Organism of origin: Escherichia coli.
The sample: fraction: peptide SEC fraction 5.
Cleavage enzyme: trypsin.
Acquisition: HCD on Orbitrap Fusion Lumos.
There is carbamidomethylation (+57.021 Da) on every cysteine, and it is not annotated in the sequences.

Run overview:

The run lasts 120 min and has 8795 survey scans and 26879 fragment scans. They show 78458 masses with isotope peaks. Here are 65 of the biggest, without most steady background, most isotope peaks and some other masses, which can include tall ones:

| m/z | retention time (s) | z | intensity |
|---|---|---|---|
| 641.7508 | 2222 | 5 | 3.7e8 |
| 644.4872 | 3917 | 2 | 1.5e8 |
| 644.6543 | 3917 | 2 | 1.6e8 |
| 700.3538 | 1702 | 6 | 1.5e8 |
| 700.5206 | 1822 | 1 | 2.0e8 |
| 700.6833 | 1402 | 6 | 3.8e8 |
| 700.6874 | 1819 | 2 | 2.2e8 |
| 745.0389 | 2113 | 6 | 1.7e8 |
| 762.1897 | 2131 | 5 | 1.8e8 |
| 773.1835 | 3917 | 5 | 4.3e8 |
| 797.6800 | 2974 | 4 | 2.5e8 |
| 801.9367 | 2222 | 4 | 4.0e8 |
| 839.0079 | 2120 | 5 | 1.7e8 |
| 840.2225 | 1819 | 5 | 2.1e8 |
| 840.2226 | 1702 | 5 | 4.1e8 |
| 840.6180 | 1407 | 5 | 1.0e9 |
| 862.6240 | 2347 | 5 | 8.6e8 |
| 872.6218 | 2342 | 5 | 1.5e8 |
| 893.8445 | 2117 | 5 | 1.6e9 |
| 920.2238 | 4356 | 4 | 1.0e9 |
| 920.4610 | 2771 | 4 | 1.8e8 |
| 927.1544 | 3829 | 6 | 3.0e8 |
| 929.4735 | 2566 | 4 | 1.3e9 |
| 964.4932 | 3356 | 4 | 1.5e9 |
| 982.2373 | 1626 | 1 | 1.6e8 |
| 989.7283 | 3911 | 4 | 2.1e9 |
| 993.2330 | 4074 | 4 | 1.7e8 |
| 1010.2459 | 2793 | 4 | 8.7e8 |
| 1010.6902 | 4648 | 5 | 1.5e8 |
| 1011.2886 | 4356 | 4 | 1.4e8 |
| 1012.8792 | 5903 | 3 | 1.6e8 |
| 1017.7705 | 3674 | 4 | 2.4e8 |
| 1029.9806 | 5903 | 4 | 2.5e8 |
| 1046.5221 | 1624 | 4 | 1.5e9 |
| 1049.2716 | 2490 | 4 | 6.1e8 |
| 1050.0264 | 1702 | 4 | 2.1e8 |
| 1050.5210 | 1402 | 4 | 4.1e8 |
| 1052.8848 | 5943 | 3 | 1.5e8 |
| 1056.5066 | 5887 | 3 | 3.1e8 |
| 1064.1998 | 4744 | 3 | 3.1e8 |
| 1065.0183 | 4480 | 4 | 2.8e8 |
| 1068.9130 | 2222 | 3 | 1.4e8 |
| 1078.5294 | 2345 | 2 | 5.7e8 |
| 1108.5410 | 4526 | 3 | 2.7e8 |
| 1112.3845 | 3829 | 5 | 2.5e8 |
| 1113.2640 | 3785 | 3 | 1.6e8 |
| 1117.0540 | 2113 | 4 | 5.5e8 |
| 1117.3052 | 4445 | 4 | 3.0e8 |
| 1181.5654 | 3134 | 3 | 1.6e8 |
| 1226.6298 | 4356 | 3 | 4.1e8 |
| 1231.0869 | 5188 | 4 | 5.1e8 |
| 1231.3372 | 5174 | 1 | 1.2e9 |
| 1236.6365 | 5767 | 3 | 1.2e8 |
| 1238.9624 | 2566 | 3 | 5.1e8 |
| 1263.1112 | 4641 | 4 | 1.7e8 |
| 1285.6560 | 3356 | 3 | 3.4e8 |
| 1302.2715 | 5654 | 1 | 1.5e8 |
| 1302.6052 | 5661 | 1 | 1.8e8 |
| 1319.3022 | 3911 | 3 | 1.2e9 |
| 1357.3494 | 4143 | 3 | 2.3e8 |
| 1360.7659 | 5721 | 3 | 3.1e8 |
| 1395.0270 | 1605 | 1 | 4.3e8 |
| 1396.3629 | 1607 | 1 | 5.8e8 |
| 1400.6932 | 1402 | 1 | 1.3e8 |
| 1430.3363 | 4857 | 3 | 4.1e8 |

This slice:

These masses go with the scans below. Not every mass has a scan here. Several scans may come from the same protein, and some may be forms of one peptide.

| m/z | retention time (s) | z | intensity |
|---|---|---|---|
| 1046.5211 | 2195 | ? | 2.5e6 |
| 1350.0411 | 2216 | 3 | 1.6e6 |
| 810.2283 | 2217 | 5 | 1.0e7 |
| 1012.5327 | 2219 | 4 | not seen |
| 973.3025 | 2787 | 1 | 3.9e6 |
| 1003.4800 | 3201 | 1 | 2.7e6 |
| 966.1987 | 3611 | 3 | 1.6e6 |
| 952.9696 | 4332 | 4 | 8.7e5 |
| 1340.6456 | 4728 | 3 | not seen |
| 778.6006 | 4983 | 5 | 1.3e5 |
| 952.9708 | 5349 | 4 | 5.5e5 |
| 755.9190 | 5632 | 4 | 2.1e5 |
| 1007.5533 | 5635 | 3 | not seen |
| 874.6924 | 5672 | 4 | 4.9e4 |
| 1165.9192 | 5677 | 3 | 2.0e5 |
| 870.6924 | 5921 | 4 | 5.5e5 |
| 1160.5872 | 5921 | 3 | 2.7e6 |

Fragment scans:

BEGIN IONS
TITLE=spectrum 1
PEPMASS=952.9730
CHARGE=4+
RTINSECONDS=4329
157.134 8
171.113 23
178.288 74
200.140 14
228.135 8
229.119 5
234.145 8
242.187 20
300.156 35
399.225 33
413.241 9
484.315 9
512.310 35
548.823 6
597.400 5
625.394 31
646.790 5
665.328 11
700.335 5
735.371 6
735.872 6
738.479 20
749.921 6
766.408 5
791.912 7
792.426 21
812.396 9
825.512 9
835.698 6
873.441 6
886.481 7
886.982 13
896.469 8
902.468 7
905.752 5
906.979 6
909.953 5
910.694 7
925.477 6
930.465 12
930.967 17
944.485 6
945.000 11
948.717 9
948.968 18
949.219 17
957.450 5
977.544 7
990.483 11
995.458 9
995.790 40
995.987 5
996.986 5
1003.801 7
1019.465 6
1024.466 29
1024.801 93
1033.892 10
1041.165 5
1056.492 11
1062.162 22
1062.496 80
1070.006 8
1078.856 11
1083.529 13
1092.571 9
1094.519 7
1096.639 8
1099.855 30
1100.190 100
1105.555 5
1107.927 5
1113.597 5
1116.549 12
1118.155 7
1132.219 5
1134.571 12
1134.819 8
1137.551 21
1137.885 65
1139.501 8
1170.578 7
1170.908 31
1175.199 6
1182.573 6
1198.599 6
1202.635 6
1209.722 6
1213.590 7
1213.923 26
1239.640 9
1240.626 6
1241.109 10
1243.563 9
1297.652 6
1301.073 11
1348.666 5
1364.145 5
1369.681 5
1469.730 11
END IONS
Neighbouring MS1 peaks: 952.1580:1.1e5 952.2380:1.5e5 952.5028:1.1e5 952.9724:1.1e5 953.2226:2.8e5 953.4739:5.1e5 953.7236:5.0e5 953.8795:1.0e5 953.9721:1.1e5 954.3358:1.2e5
Peak identities: y2 +SK (234.145), y7 (792.426), y9 +GK (977.544), y10 +D (1092.571), y11 +F (1239.640), y13 +TE (1469.730), y13²⁺ (735.371), y14²⁺ +L (791.912), y15²⁺ +Y (873.441), y16²⁺ +N (930.465), y17²⁺ +M (995.987), y24³⁺ (995.458), y25³⁺ +S (1024.466), y26³⁺ +L (1062.162), y27³⁺ +L (1099.855), y28³⁺ +L (1137.551), y30³⁺ +EV (1213.590), b2 +GI (171.113), b3 +E (300.156), b4 +V (399.225), b5 +L (512.310), b6 +L (625.394), b7 +L (738.479), b8 +S (825.512), b10 +DR (1096.639), b10²⁺ (548.823), b11 +I (1209.722), b15²⁺ (909.953), b19²⁺ (1170.578), a5 (484.315), a6 (597.400), precursor-NH3⁴⁺ (948.717), y13²⁺ M+1 (735.872), y16²⁺ M+1 (930.967), precursor-NH3⁴⁺ M+1 (948.968), precursor-NH3⁴⁺ M+2 (949.219), y25³⁺ M+1 (1024.801), y26³⁺ M+1 (1062.496), y27³⁺ M+1 (1100.190), y28³⁺ M+1 (1137.885), y30³⁺ M+1 (1213.923)
What it could be: {"GIEVLLLSDRIDEW[+31.9898]M[+15.9949]MNYLTEFDGKPFQSVSK": 0.85}

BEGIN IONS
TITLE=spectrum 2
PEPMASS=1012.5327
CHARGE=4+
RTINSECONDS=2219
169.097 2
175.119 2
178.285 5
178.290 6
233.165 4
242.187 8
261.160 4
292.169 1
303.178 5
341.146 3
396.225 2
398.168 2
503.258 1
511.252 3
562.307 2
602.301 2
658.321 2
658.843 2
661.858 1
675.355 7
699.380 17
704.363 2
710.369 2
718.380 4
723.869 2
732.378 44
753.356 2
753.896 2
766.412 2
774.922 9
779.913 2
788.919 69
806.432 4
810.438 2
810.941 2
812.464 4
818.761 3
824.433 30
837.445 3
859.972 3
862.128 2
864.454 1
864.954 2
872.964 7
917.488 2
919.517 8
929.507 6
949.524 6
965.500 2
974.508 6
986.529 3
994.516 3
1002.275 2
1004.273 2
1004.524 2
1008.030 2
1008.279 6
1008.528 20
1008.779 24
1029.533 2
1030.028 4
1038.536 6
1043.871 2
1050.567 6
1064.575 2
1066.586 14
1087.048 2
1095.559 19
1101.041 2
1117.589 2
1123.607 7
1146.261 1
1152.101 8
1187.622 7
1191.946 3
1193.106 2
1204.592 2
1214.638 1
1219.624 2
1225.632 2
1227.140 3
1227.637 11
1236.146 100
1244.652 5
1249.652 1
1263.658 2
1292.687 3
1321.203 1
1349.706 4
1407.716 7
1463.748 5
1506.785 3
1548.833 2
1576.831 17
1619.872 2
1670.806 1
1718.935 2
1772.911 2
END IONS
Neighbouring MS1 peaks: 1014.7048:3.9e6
Peak identities: y1 +R (175.119), y2 +Q (303.178), y4 +AE (503.258), y6 +PV (699.380), y7 +L (812.464), y8 +H (949.524), y9 +T (1050.567), y10 +H (1187.622), y11 +G (1244.652), y12 +Y (1407.716), y12²⁺ (704.363), y13 +V (1506.785), y13²⁺ (753.896), y14 +L (1619.872), y14²⁺ (810.438), y15 +V (1718.935), y15²⁺ (859.972), y16²⁺ +D (917.488), y17²⁺ +N (974.508), y18²⁺ +Q (1038.536), y19²⁺ +N (1095.559), y20²⁺ +L (1152.101), y22²⁺ +PA (1236.146), y22³⁺ (824.433), y23²⁺ +L (1292.687), y23³⁺ (862.128), y27³⁺ (994.516), b2 +LF (261.160), b7 (806.432), b8 +L (919.517), b9 +F (1066.586), b10 +G (1123.607), b10²⁺ (562.307), b12 +PE (1349.706), b12²⁺ (675.355), b13 +N (1463.748), b13²⁺ (732.378), b14 +L (1576.831), b14²⁺ (788.919), b15²⁺ +P (837.445), b16²⁺ +A (872.964), b17²⁺ +L (929.507), b18²⁺ +N (986.529), b22²⁺ (1214.638), y17-H2O²⁺ (965.500), y18-H2O²⁺ (1029.533), y18-NH3²⁺ (1030.028), y19-NH3²⁺ (1087.048), y22-H2O²⁺ (1227.140), b13-NH3²⁺ (723.869), b14-H2O²⁺ (779.913), b16-NH3²⁺ (864.454), a2 (233.165), a14 (1548.833), precursor-H2O⁴⁺ (1008.030), precursor-NH3⁴⁺ (1008.279), int PA (169.097), int PEN (341.146), int NLPA (396.225), int GPEN (398.168), y14²⁺ M+1 (810.941), b16-NH3²⁺ M+1 (864.954), precursor-NH3⁴⁺ M+1 (1008.528), precursor-NH3⁴⁺ M+2 (1008.779)
What it could be: {"LFLTHGHLFGPENLPALNQNDVLVYGHTHLPVAEQR": 0.99}

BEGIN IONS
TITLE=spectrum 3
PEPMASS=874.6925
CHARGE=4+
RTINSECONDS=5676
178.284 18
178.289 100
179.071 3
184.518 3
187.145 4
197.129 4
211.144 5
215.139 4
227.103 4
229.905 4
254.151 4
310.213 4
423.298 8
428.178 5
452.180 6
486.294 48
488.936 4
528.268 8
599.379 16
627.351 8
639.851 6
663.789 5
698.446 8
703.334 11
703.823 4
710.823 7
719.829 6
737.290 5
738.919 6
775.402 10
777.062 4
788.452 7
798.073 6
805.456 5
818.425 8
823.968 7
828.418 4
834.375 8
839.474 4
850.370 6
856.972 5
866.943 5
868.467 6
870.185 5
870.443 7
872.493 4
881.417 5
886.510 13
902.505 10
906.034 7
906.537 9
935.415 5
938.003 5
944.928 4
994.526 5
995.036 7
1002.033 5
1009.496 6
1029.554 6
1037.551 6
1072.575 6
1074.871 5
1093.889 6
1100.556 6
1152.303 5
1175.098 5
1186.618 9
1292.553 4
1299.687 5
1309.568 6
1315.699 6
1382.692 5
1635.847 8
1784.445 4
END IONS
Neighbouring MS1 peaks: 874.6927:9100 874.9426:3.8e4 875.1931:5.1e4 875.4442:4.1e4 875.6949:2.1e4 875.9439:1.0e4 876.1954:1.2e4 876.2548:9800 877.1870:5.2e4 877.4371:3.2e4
Peak identities: y4 (486.294), y5 +L (599.379), y6 +V (698.446), y8 +GM (886.510), y10 +GE (1072.575), y11 +N (1186.618), y19²⁺ (1029.554), b2 +IT (215.139), b6 (703.334), b7 +M[+15.9949] (850.370), y16-H2O²⁺ (839.474), b2-H2O (197.129), a2 (187.145), precursor-H2O⁴⁺ (870.185), precursor-NH3⁴⁺ (870.443), int PLV (310.213), int PLVL (423.298)
What it could be: {"ITDEMLM[+15.9949]SASETLAQYSPLVLNGEGMVLPELK": 0.80, "ITDEM[+15.9949]LMSASETLAQYSPLVLNGEGMVLPELK": 0.05}
Localization is not certain.

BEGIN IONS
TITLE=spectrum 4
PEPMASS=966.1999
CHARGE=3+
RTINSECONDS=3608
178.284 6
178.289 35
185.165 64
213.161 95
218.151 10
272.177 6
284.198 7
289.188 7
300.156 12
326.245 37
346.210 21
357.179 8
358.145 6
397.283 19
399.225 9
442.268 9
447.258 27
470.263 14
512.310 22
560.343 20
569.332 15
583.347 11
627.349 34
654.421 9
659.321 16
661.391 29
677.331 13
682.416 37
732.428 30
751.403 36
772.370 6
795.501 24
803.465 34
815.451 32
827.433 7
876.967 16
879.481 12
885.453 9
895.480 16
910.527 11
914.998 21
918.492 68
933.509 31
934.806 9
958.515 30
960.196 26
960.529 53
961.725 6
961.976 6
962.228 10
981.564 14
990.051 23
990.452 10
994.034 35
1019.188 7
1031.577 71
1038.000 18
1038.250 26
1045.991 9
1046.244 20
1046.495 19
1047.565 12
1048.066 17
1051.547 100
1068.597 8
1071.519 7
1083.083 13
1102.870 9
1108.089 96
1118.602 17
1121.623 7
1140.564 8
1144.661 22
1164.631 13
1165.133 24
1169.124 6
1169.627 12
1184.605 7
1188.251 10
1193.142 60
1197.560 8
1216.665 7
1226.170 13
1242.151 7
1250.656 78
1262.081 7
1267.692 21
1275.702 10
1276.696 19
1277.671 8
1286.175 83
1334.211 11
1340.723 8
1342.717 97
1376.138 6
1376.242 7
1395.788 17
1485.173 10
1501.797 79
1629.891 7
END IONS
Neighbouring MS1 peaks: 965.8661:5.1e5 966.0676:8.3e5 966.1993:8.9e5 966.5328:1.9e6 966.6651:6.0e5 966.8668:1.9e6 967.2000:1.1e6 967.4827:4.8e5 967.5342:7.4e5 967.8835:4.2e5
Peak identities: y2 +AK (218.151), y3 +A (289.188), y4 +G (346.210), y5 +T (447.258), y6 +L (560.343), y7 +T (661.391), y8 +A (732.428), y9 +A (803.465), y10 +D (918.492), y11 +I (1031.577), y12 +I (1144.661), y13 +M (1275.702), y15 +PE (1501.797), y15²⁺ (751.403), y16 +K (1629.891), y16²⁺ (815.451), y17²⁺ +Q (879.481), y18²⁺ +A (914.998), y19²⁺ +S (958.515), y20²⁺ +A (994.034), y21²⁺ +D (1051.547), y22²⁺ +I (1108.089), y23²⁺ +L (1164.631), y24²⁺ +G (1193.142), y25²⁺ +D (1250.656), y26²⁺ +A (1286.175), y27²⁺ +L (1342.717), y27³⁺ (895.480), b2 +LV (213.161), b3 +L (326.245), b4 +A (397.283), b5 +D (512.310), b6 +G (569.332), b7 +L (682.416), b8 +I (795.501), b9 +D (910.527), b10 +A (981.564), b11 +S (1068.597), b13 +AQ (1267.692), b14 +K (1395.788), b17²⁺ +PEM (876.967), b18²⁺ +I (933.509), b19²⁺ +I (990.051), b20²⁺ +D (1047.565), b21²⁺ +A (1083.083), b22²⁺ +A (1118.602), b23²⁺ +T (1169.124), y25-NH3²⁺ (1242.151), y26-NH3²⁺ (1277.671), y27-NH3²⁺ (1334.211), b12-H2O (1121.623), b24-H2O²⁺ (1216.665), a2 (185.165), a7 (654.421), precursor-H2O³⁺ (960.196), precursor-NH3³⁺ (960.529), int VLA (284.198), int LAD (300.156), int LADG (357.179), int PEM (358.145), int VLAD (399.225), b20²⁺ M+1 (1048.066), y23²⁺ M+1 (1165.133), b23²⁺ M+1 (1169.627)
What it could be: {"LVLADGLIDASAQKPEMIIDAATLTGAAK": 0.99}

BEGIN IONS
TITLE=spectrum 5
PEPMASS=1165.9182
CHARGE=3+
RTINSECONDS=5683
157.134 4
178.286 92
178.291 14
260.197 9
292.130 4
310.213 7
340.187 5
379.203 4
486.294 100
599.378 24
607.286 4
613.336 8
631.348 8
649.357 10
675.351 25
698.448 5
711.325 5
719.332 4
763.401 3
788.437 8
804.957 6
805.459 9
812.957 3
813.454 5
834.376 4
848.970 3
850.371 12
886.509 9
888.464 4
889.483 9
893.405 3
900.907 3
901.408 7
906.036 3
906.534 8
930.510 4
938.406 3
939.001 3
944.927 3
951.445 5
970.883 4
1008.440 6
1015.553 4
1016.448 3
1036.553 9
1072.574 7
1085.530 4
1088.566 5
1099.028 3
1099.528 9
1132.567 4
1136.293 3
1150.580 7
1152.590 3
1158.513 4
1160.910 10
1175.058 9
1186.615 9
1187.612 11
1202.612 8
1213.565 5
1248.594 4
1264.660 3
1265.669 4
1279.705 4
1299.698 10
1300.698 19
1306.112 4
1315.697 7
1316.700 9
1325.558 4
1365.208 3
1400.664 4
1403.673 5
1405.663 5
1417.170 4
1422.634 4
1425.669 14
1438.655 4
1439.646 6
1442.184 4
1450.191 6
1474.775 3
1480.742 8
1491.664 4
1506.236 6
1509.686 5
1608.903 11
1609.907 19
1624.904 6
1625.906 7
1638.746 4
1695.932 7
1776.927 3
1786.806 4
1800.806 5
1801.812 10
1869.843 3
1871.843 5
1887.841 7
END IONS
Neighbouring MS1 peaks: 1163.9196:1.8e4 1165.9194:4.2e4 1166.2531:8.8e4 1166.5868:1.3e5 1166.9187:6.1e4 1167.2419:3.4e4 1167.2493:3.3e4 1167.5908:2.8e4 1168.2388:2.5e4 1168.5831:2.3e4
Peak identities: y2 +LK (260.197), y4 +PE (486.294), y5 +L (599.378), y6 +V (698.448), y8 +GM (886.509), y9 +E (1015.553), y10 +G (1072.574), y11 +N (1186.615), y12 +L (1299.698), y15 +PLV (1608.903), y15²⁺ (804.957), y16 +S (1695.932), b6 (719.332), b7 +M (850.371), b9 +SA (1008.440), b12 +SET (1325.558), b13 +L (1438.655), b14 +A (1509.686), b16 +QY (1800.806), b17 +S (1887.841), b14-H2O (1491.664), b17-H2O (1869.843), int PLV (310.213), int LPE (340.187), y15²⁺ M+1 (805.459), y11 M+1 (1187.612), y15 M+1 (1609.907), b16 M+1 (1801.812)
What it could be: {"ITDEM[+15.9949]LMSASETLAQYSPLVLNGEGMVLPELK": 0.95}

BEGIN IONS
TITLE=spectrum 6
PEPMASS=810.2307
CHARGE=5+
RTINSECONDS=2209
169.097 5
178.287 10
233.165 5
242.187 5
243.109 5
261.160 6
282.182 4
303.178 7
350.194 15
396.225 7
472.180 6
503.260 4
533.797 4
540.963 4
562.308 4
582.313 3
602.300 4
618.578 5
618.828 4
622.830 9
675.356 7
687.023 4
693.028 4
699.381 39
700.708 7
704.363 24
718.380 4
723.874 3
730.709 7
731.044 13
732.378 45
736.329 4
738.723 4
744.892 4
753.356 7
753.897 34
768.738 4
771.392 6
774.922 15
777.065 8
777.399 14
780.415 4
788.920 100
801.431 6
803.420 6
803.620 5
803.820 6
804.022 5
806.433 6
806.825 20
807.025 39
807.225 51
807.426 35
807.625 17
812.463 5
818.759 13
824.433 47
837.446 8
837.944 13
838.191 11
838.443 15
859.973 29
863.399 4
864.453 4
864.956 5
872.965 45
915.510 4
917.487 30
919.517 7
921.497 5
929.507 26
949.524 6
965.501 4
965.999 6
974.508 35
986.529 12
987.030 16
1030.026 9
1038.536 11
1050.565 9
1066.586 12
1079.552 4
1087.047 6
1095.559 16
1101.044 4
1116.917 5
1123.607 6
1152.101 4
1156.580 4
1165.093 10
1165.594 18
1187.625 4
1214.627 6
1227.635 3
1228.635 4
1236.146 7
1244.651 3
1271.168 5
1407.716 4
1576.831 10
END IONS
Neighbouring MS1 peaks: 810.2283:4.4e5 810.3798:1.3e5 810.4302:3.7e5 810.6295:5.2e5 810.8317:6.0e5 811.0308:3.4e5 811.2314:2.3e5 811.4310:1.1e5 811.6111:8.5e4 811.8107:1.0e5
The same neutral mass as scan 2, at another charge and at about the same time. Recurring here: scan 2's y15²⁺, y16²⁺, y17²⁺, y18²⁺, y19²⁺, y20²⁺, y22²⁺ and y22³⁺.
Peak identities: y2 +QR (303.178), y4 +AE (503.260), y6 +PV (699.381), y6²⁺ (350.194), y7 +L (812.463), y8 +H (949.524), y9 +T (1050.565), y10 +H (1187.625), y11 +G (1244.651), y11²⁺ (622.830), y12 +Y (1407.716), y12²⁺ (704.363), y13²⁺ +V (753.897), y15²⁺ +VL (859.973), y16²⁺ +D (917.487), y17²⁺ +N (974.508), y18²⁺ +Q (1038.536), y19²⁺ +N (1095.559), y19³⁺ (730.709), y20²⁺ +L (1152.101), y22²⁺ +PA (1236.146), y22³⁺ (824.433), b2 +LF (261.160), b7 (806.433), b8 +L (919.517), b9 +F (1066.586), b9²⁺ (533.797), b10 +G (1123.607), b10²⁺ (562.308), b12²⁺ +PE (675.356), b13²⁺ +N (732.378), b14 +L (1576.831), b14²⁺ (788.920), b15²⁺ +P (837.446), b16²⁺ +A (872.965), b16³⁺ (582.313), b17²⁺ +L (929.507), b18²⁺ +N (986.529), b19³⁺ +Q (700.708), b20³⁺ +N (738.723), b21²⁺ +D (1165.093), b21³⁺ (777.065), b22²⁺ +V (1214.627), b23²⁺ +L (1271.168), b30³⁺ (1116.917), y11-NH3 (1227.635), y13-H2O²⁺ (744.892), y14-H2O²⁺ (801.431), y17-H2O²⁺ (965.501), y17-NH3²⁺ (965.999), y18-NH3²⁺ (1030.026), y19-NH3²⁺ (1087.047), b16-NH3²⁺ (864.453), b21-NH3²⁺ (1156.580), a2 (233.165), precursor-NH3⁵⁺ (806.825), int PA (169.097), int NQ (243.109), int LPA (282.182), int NLPA (396.225), int NQND (472.180), y19³⁺ M+1 (731.044), b21³⁺ M+1 (777.399), precursor-NH3⁵⁺ M+1 (807.025), precursor-NH3⁵⁺ M+2 (807.225), precursor-NH3⁵⁺ M+3 (807.426), b15²⁺ M+1 (837.944), b15²⁺ M+2 (838.443), b16-NH3²⁺ M+1 (864.956), b18²⁺ M+1 (987.030), b21²⁺ M+1 (1165.594), y11-NH3 M+1 (1228.635)
What it could be: {"LFLTHGHLFGPENLPALNQNDVLVYGHTHLPVAEQR": 0.99}

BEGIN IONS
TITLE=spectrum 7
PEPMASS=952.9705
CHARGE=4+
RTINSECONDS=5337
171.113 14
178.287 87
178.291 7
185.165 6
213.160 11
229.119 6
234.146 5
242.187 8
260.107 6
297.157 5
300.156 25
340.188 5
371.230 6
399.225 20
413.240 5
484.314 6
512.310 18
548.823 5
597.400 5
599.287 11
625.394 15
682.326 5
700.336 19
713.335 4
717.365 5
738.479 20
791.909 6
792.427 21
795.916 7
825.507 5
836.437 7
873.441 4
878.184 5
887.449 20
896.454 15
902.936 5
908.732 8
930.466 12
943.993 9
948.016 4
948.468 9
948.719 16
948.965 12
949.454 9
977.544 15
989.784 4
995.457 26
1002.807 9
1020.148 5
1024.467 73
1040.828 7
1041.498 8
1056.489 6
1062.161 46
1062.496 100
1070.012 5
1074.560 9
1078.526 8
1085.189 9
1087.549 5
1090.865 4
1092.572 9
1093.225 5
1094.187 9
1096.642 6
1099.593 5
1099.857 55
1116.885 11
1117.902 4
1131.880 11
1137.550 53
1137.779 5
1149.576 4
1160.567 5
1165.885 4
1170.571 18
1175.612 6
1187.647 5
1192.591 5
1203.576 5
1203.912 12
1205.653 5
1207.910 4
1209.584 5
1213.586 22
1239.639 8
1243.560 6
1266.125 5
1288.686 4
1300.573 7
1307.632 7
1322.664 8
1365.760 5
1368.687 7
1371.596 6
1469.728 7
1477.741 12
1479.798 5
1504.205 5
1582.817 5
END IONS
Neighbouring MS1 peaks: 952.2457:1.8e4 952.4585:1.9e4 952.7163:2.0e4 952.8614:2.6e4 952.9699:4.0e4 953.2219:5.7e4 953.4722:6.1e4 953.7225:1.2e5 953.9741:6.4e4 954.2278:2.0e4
Peak identities: y2 +SK (234.146), y7 (792.427), y9 +GK (977.544), y10 +D (1092.572), y11 +F (1239.639), y12 +E (1368.687), y13 +T (1469.728), y14 +L (1582.817), y14²⁺ (791.909), y15²⁺ +Y (873.441), y16²⁺ +N (930.466), y18³⁺ +M[+15.9949]M (713.335), y21²⁺ +DEW[+31.9898] (1300.573), y24³⁺ +DRI (995.457), y25³⁺ +S (1024.467), y26³⁺ +L (1062.161), y27³⁺ +L (1099.857), y28³⁺ +L (1137.550), y29⁴⁺ +V (878.184), y30³⁺ +E (1213.586), b2 +GI (171.113), b3 +E (300.156), b4 +V (399.225), b5 +L (512.310), b6 +L (625.394), b7 +L (738.479), b8 +S (825.507), b10 +DR (1096.642), b10²⁺ (548.823), b14²⁺ (836.437), b19²⁺ (1170.571), y10-H2O (1074.560), a4 (371.230), a5 (484.314), a6 (597.400), precursor-H2O⁴⁺ (948.468), precursor-NH3⁴⁺ (948.719), int VL-CO (185.165), int VL (213.160), int EV (229.119), precursor-NH3⁴⁺ M+1 (948.965), y26³⁺ M+1 (1062.496)
What it could be: {"GIEVLLLSDRIDEW[+31.9898]M[+15.9949]MNYLTEFDGKPFQSVSK": 0.45, "GIEVLLLSDRIDEW[+31.9898]MM[+15.9949]NYLTEFDGKPFQSVSK": 0.40}
Localization is not certain.

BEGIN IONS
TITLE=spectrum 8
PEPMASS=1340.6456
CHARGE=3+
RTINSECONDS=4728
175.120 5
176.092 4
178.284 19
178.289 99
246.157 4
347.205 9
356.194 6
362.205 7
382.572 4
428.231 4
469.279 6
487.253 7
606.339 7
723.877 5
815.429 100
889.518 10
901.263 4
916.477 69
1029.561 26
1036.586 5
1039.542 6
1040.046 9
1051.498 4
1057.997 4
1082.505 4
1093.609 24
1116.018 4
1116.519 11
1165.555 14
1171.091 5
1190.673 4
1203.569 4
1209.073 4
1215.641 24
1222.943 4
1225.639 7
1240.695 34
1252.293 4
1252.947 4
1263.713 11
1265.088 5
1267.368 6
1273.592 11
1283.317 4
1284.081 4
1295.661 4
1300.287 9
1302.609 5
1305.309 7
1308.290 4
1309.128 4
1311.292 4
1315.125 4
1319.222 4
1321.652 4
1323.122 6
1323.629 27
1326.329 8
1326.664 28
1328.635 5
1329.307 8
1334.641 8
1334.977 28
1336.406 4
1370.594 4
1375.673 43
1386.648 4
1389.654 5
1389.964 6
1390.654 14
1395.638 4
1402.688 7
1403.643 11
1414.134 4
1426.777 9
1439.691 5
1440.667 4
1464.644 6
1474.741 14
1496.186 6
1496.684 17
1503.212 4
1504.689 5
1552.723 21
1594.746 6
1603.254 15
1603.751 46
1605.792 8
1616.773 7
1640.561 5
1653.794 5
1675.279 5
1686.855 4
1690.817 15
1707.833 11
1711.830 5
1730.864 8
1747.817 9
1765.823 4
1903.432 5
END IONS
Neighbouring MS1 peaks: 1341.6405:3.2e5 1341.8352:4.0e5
Peak identities: y1 +R (175.120), y2 +A (246.157), y3 +T (347.205), y7 (815.429), y8 +T (916.477), y9 +L (1029.561), y10 +W (1215.641), y11 +C (1375.673), y12 +V (1474.741), y14 +SE (1690.817), b15 (1616.773), b19²⁺ (1051.498), b20²⁺ +E (1116.018), b21²⁺ +V (1165.555), b22²⁺ +S (1209.073), b23²⁺ +E (1273.592), b24²⁺ +V (1323.122), b26²⁺ +CW (1496.186), b27²⁺ +L (1552.723), b28²⁺ +T (1603.254), b23-NH3²⁺ (1265.088), b28-NH3²⁺ (1594.746), precursor-H2O³⁺ (1334.641), precursor-NH3³⁺ (1334.977), int WGAL (428.231), b20²⁺ M+1 (1116.519), b26²⁺ M+1 (1496.684), b28²⁺ M+1 (1603.751)
What it could be: {"VWGALFSCVSHGPFALQEDEVSEVCWLTPEEITAR": 0.90}

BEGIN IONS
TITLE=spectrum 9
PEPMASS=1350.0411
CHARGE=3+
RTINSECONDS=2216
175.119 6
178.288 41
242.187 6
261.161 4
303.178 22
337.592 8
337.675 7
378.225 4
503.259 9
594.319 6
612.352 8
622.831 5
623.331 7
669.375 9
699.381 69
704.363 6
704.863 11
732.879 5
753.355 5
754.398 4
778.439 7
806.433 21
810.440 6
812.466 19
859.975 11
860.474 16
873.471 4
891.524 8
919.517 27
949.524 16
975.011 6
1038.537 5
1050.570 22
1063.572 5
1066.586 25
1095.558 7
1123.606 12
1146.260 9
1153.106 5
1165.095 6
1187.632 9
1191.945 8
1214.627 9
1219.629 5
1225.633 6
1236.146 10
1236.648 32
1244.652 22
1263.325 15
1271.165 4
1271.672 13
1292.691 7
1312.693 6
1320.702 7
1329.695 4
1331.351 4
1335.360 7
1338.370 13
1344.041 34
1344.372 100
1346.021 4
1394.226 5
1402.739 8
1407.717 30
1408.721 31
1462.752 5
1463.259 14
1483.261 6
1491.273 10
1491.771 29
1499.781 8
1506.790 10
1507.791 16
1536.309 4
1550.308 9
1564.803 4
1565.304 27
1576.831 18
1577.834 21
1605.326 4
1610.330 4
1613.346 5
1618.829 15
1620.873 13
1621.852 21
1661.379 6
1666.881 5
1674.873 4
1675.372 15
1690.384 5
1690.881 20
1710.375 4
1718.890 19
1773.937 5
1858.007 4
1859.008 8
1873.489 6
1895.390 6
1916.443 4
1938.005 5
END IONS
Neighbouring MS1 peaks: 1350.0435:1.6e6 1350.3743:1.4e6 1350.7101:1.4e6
Compared with scan 6, the neutral mass is about 0.98 Da heavier. The peaks in common include that scan's y11, y11²⁺, y12, y12²⁺, y15²⁺, y18²⁺, y19²⁺ and y22²⁺. Shifted by that mass, divided by the ion's charge: scan 6's b13²⁺ to 732.879, b14 to 1577.834, b16²⁺ to 873.471, b23²⁺ to 1271.672.
Peak identities: y1 +R (175.119), y2 +Q (303.178), y4 +AE (503.259), y6 +PV (699.381), y7 +L (812.466), y8 +H (949.524), y9 +T (1050.570), y10 +H (1187.632), y10²⁺ (594.319), y11 +G (1244.652), y11²⁺ (622.831), y12 +Y (1407.717), y12²⁺ (704.363), y13 +V (1506.790), y14²⁺ +L (810.440), y15²⁺ +V (859.975), y18²⁺ +QND (1038.537), y19²⁺ +N (1095.558), y22²⁺ +PAL (1236.146), y23²⁺ +L (1292.691), y26²⁺ +PEN[+0.9840] (1463.259), y27²⁺ +G (1491.771), y28²⁺ +F (1565.304), y29²⁺ +L (1621.852), y30²⁺ +H (1690.384), y31²⁺ +G (1718.890), y33³⁺ +TH (1225.633), y34³⁺ +L (1263.325), b2 +LF (261.161), b5 +LTH (612.352), b6 +G (669.375), b7 +H (806.433), b8 +L (919.517), b9 +F (1066.586), b10 +G (1123.606), b13²⁺ +PEN[+0.9840] (732.879), b14 +L (1577.834), b15 +P (1674.873), b16²⁺ +A (873.471), b17 +L (1859.008), b23²⁺ (1271.672), b25²⁺ +VY (1402.739), b27²⁺ +GH (1499.781), b28²⁺ +T (1550.308), b29²⁺ +H (1618.829), b30²⁺ +L (1675.372), b34²⁺ (1873.489), y27-NH3²⁺ (1483.261), y29-NH3²⁺ (1613.346), y31-NH3²⁺ (1710.375), b24-NH3²⁺ (1312.693), b25-NH3²⁺ (1394.226), b27-NH3²⁺ (1491.273), b29-NH3²⁺ (1610.330), a7 (778.439), a8 (891.524), precursor-H2O³⁺ (1344.041), precursor-NH3³⁺ (1344.372), y11²⁺ M+1 (623.331), y15²⁺ M+1 (860.474), y12 M+1 (1408.721), y13 M+1 (1507.791)
What it could be: {"LFLTHGHLFGPEN[+0.9840]LPALNQNDVLVYGHTHLPVAEQR": 0.50, "LFLTHGHLFGPENLPALNQNDVLVYGHTHLPVAEQR via the M+1 peak": 0.45}
The extra dalton could be deamidation or an isotope peak.

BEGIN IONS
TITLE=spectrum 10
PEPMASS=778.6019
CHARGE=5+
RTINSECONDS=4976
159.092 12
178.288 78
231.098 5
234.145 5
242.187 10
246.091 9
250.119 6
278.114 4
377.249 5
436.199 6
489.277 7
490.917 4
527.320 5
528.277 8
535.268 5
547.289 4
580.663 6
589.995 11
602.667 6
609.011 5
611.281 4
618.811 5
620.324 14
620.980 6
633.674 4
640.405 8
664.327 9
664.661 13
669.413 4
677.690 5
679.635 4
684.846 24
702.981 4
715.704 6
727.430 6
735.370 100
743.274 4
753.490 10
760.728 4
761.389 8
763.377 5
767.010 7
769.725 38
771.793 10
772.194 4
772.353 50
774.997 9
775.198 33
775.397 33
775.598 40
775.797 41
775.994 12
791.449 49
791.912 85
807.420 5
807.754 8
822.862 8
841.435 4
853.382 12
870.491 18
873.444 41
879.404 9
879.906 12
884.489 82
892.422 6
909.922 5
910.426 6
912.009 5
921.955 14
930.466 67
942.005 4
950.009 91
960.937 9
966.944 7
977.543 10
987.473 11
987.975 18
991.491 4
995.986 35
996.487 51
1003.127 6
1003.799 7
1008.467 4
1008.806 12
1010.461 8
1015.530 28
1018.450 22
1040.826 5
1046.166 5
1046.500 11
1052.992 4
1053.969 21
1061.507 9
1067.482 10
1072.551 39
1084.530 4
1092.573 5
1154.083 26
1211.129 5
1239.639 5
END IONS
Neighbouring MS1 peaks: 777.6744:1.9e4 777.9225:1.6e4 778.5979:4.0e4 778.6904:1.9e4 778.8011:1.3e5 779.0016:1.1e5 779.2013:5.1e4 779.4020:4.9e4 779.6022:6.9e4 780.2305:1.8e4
Compared with scan 1, the neutral mass is about 80.11 Da heavier. Recurring here: that scan's y9, y10, y11, y13²⁺, y14²⁺, y15²⁺, y16²⁺ and y17²⁺. Shifted by that mass, divided by the ion's charge: that scan's b15²⁺ to 950.009 (b16²⁺ here).
Peak identities: y2 +SK (234.145), y9 (977.543), y9²⁺ (489.277), y10 +D (1092.573), y11 +F (1239.639), y11²⁺ (620.324), y12²⁺ +E (684.846), y13²⁺ +T (735.370), y14²⁺ +L (791.912), y14³⁺ (528.277), y15²⁺ +Y (873.444), y16²⁺ +N (930.466), y17²⁺ +M (995.986), y17³⁺ (664.327), y18²⁺ +M (1061.507), y25³⁺ (1008.467), y26³⁺ +L (1046.166), b5 (527.320), b6 +L (640.405), b7 +L (753.490), b7²⁺ (377.249), b12²⁺ (669.413), b14²⁺ +DE (791.449), b15²⁺ +W (884.489), b15³⁺ (589.995), b16²⁺ +M (950.009), b16³⁺ (633.674), b17²⁺ +M (1015.530), b18²⁺ +N (1072.551), b19²⁺ +Y (1154.083), b19³⁺ (769.725), b20³⁺ +L (807.420), y7-NH3 (775.397), y16-NH3²⁺ (921.955), y17-NH3²⁺ (987.473), y18-NH3²⁺ (1052.992), precursor-H2O⁵⁺ (774.997), precursor-NH3⁵⁺ (775.198), int TE (231.098), int MN (246.091), int NY-CO (250.119), int NY (278.114), immonium W (159.092), y17³⁺ M+1 (664.661), b20³⁺ M+1 (807.754), y17-NH3²⁺ M+1 (987.975), y17²⁺ M+1 (996.487), y25³⁺ M+1 (1008.806), y26³⁺ M+1 (1046.500)
What it could be: {"KGIEVLLLSDRIDEWMMNYLTEFDGKPFQSVSK": 0.99}

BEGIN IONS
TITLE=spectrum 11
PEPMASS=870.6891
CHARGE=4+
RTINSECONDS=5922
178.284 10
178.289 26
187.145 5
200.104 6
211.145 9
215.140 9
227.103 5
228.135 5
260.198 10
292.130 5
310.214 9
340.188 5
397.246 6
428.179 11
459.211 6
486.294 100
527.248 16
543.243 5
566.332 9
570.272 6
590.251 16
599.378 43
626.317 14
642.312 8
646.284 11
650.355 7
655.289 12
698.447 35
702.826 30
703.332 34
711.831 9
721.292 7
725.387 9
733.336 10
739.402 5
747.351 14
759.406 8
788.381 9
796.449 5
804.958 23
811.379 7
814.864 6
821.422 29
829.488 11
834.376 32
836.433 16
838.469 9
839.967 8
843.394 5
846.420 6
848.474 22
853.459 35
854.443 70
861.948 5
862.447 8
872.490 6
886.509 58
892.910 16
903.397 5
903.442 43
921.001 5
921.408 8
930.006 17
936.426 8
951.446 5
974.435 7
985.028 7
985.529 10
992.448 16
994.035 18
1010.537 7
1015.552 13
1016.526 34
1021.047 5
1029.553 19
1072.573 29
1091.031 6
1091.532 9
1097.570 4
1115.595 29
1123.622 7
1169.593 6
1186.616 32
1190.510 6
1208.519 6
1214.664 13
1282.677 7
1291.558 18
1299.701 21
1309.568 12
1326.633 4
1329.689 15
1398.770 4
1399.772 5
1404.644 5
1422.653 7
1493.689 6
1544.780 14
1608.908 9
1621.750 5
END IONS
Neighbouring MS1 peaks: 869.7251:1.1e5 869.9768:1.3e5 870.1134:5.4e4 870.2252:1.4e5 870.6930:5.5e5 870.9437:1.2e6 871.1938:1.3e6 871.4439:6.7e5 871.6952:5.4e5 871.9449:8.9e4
Compared with scan 5, this peptide measures about 16.01 Da lighter. Recurring here: scan 5's y6, y8, y9, y10, y11, y12, y15 and y15²⁺. Moved by the same mass: that scan's b6 to 703.332, b7 to 834.376, b9 to 992.448, b12 to 1309.568, b13 to 1422.653.
Peak identities: y2 +LK (260.198), y4 +PE (486.294), y5 +L (599.378), y6 +V (698.447), y7 +M (829.488), y8 +G (886.509), y9 +E (1015.552), y10 +G (1072.573), y11 +N (1186.616), y12 +L (1299.701), y12²⁺ (650.355), y13 +V (1398.770), y15 +PL (1608.908), y15²⁺ (804.958), y16²⁺ +S (848.474), y17²⁺ +Y (930.006), y18²⁺ +Q (994.035), y19²⁺ +A (1029.553), b2 +IT (215.140), b4 +DE (459.211), b5 +M (590.251), b6 +L (703.332), b7 +M (834.376), b8 +S (921.408), b9 +A (992.448), b11 +SE (1208.519), b12 +T (1309.568), b13 +L (1422.653), b14 +A (1493.689), b15 +Q (1621.750), y11-NH3 (1169.593), y12-NH3 (1282.677), y15-NH3²⁺ (796.449), y16-NH3²⁺ (839.967), y17-H2O²⁺ (921.001), y18-H2O²⁺ (985.028), y18-NH3²⁺ (985.529), y19-NH3²⁺ (1021.047), b8-H2O (903.397), b9-H2O (974.435), b11-H2O (1190.510), b12-H2O (1291.558), b13-H2O (1404.644), a2 (187.145), int AQ (200.104), int PL (211.145), int PE (227.103), int LN (228.135), int QY (292.130), int PLV (310.214), int LPE (340.188), int SPLV (397.246), y13 M+1 (1399.772)
What it could be: {"ITDEMLMSASETLAQYSPLVLNGEGMVLPELK": 0.99}

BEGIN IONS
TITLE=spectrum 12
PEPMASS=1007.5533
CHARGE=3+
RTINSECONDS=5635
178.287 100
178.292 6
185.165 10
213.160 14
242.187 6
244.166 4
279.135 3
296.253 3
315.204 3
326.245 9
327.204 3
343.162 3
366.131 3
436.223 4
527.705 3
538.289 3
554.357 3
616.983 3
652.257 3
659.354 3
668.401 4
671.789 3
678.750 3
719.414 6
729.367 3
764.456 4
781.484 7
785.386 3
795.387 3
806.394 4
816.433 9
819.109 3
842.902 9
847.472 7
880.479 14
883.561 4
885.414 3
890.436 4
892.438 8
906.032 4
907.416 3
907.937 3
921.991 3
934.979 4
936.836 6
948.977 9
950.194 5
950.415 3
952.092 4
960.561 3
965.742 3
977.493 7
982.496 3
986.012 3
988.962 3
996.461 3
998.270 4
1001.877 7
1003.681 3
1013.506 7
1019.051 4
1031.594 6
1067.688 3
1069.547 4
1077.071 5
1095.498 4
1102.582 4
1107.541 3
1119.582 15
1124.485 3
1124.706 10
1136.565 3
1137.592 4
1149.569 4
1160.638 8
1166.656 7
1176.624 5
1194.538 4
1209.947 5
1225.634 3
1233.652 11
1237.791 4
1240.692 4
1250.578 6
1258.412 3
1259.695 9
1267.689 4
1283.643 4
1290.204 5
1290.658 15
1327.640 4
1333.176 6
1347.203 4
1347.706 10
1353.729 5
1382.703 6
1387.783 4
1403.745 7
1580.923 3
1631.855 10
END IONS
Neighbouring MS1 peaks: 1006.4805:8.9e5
Peak identities: y2 +PK (244.166), y3 +A (315.204), y8 (883.561), y10 +AI (1067.688), y11 +G (1124.706), y12 +I (1237.791), y15 +EDV (1580.923), y27³⁺ (950.194), b13 (1327.640), b15²⁺ +LE (785.386), b16²⁺ +D (842.902), b17²⁺ +V (892.438), b18²⁺ +I (948.977), b19²⁺ +G (977.493), b21²⁺ +AI (1069.547), b23²⁺ +TL (1176.624), b26²⁺ +LLQ (1353.729), precursor-NH3³⁺ (1001.877)
What it could be: {"TAPDGEHGVNLVHLEDVIGAITLLLQAPK": 0.90}
Likely co-fragmented peptide: VLLLDNLSDYIKPGMSVEAIQGIIASMK (3+), giving b2 (213.160), b3 (326.245), y4 (436.223), b5 (554.357), b6 (668.401), y7 (719.414), b7 (781.484), y8 (847.472), y9 (960.561), y10 (1031.594), y11 (1160.638), b11 (1259.695), b12 (1387.783), y16 (1631.855)

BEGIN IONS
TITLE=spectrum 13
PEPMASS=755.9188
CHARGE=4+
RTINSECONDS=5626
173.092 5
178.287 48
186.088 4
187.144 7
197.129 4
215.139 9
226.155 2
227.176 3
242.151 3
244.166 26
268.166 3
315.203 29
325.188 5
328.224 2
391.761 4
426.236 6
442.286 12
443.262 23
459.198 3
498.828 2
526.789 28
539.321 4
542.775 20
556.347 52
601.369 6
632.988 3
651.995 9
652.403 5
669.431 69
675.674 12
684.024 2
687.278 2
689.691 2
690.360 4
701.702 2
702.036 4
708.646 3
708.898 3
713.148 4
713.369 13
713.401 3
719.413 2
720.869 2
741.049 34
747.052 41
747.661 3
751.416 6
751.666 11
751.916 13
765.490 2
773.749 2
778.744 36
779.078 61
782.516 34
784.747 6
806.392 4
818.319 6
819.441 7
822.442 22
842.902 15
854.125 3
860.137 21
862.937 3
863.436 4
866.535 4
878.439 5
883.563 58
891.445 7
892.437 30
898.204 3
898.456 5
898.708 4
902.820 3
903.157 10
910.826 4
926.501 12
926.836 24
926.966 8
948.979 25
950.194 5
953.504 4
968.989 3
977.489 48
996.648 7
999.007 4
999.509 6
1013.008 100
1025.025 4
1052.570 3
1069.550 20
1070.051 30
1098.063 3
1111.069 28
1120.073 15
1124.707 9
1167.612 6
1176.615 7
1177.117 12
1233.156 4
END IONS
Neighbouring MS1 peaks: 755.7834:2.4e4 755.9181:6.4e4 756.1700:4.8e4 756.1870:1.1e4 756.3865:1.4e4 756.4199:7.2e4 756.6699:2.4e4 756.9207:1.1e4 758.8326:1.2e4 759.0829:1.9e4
Same neutral mass as scan 12, in a different charge state and at about the same time. The peaks in common include that scan's b19²⁺, b21²⁺, b23²⁺, y2, y3, y8, y11 and y27³⁺.
Peak identities: y2 +PK (244.166), y3 +A (315.203), y4 +Q (443.262), y5 +L (556.347), y6 +L (669.431), y7 +L (782.516), y7²⁺ (391.761), y8 +T (883.563), y8²⁺ (442.286), y9 +I (996.648), y9²⁺ (498.828), y11 +GA (1124.707), y27³⁺ (950.194), b2 +TA (173.092), b14²⁺ (720.869), b16²⁺ +ED (842.902), b17²⁺ +V (892.437), b18²⁺ +I (948.979), b18³⁺ (632.988), b19²⁺ +G (977.489), b19³⁺ (651.995), b20²⁺ +A (1013.008), b20³⁺ (675.674), b21²⁺ +I (1069.550), b21³⁺ (713.369), b22²⁺ +T (1120.073), b22³⁺ (747.052), b23²⁺ +L (1176.615), b23³⁺ (784.747), b24²⁺ +L (1233.156), b24³⁺ (822.442), b25³⁺ +L (860.137), b26³⁺ +Q (902.820), b27³⁺ +A (926.501), y2-H2O (226.155), y4-NH3 (426.236), y5-NH3 (539.321), y6-NH3 (652.403), y7-NH3 (765.490), y8-NH3 (866.535), b22-H2O²⁺ (1111.069), b23-H2O²⁺ (1167.612), a3 (242.151), precursor-H2O⁴⁺ (751.416), precursor-NH3⁴⁺ (751.666), int IT-CO (187.144), int IT-H2O (197.129), int IT (215.139), int LL (227.176), int ITL (328.224), precursor-NH3⁴⁺ M+1 (751.916), b27³⁺ M+1 (926.836), b21²⁺ M+1 (1070.051), b23²⁺ M+1 (1177.117)
What it could be: {"TAPDGEHGVNLVHLEDVIGAITLLLQAPK": 0.99}

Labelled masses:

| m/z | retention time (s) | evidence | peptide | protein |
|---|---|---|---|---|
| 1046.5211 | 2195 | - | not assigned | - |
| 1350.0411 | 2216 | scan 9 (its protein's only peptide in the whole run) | LFLTHGHLFGPEN[+0.9840]LPALNQNDVLVYGHTHLPVAEQR (uncertain) | yfcE (rests on one peptide) |
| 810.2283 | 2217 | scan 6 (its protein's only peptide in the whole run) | LFLTHGHLFGPENLPALNQNDVLVYGHTHLPVAEQR | yfcE (rests on one peptide) |
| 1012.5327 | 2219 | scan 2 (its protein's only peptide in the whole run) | LFLTHGHLFGPENLPALNQNDVLVYGHTHLPVAEQR | yfcE (rests on one peptide) |
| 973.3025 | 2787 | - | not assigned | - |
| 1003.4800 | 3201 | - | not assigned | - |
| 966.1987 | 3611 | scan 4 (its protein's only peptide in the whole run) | LVLADGLIDASAQKPEMIIDAATLTGAAK | pepB (rests on one peptide) |
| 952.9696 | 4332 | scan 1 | GIEVLLLSDRIDEW[+31.9898]M[+15.9949]MNYLTEFDGKPFQSVSK | htpG |
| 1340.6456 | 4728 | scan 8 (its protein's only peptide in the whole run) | VWGALFSCVSHGPFALQEDEVSEVCWLTPEEITAR | yfcD (rests on one peptide) |
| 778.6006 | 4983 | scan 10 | KGIEVLLLSDRIDEWMMNYLTEFDGKPFQSVSK | htpG |
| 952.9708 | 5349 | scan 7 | GIEVLLLSDRIDEW[+31.9898]M[+15.9949]MNYLTEFDGKPFQSVSK (site uncertain) | htpG |
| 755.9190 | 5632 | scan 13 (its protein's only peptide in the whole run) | TAPDGEHGVNLVHLEDVIGAITLLLQAPK | yeeZ (rests on one peptide) |
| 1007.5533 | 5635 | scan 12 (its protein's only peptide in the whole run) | TAPDGEHGVNLVHLEDVIGAITLLLQAPK | yeeZ (rests on one peptide) |
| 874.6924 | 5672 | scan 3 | ITDEMLM[+15.9949]SASETLAQYSPLVLNGEGMVLPELK (site uncertain) | maeA |
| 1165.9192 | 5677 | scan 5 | ITDEM[+15.9949]LMSASETLAQYSPLVLNGEGMVLPELK | maeA |
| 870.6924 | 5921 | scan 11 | ITDEMLMSASETLAQYSPLVLNGEGMVLPELK | maeA |
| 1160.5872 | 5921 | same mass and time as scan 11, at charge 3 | ITDEMLMSASETLAQYSPLVLNGEGMVLPELK | maeA |

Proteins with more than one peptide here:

- Scans 1, 7 and 10: 2 peptides of Chaperone protein HtpG (htpG, P0A6Z5). These scans cover residues 453-485 of its 624 residues.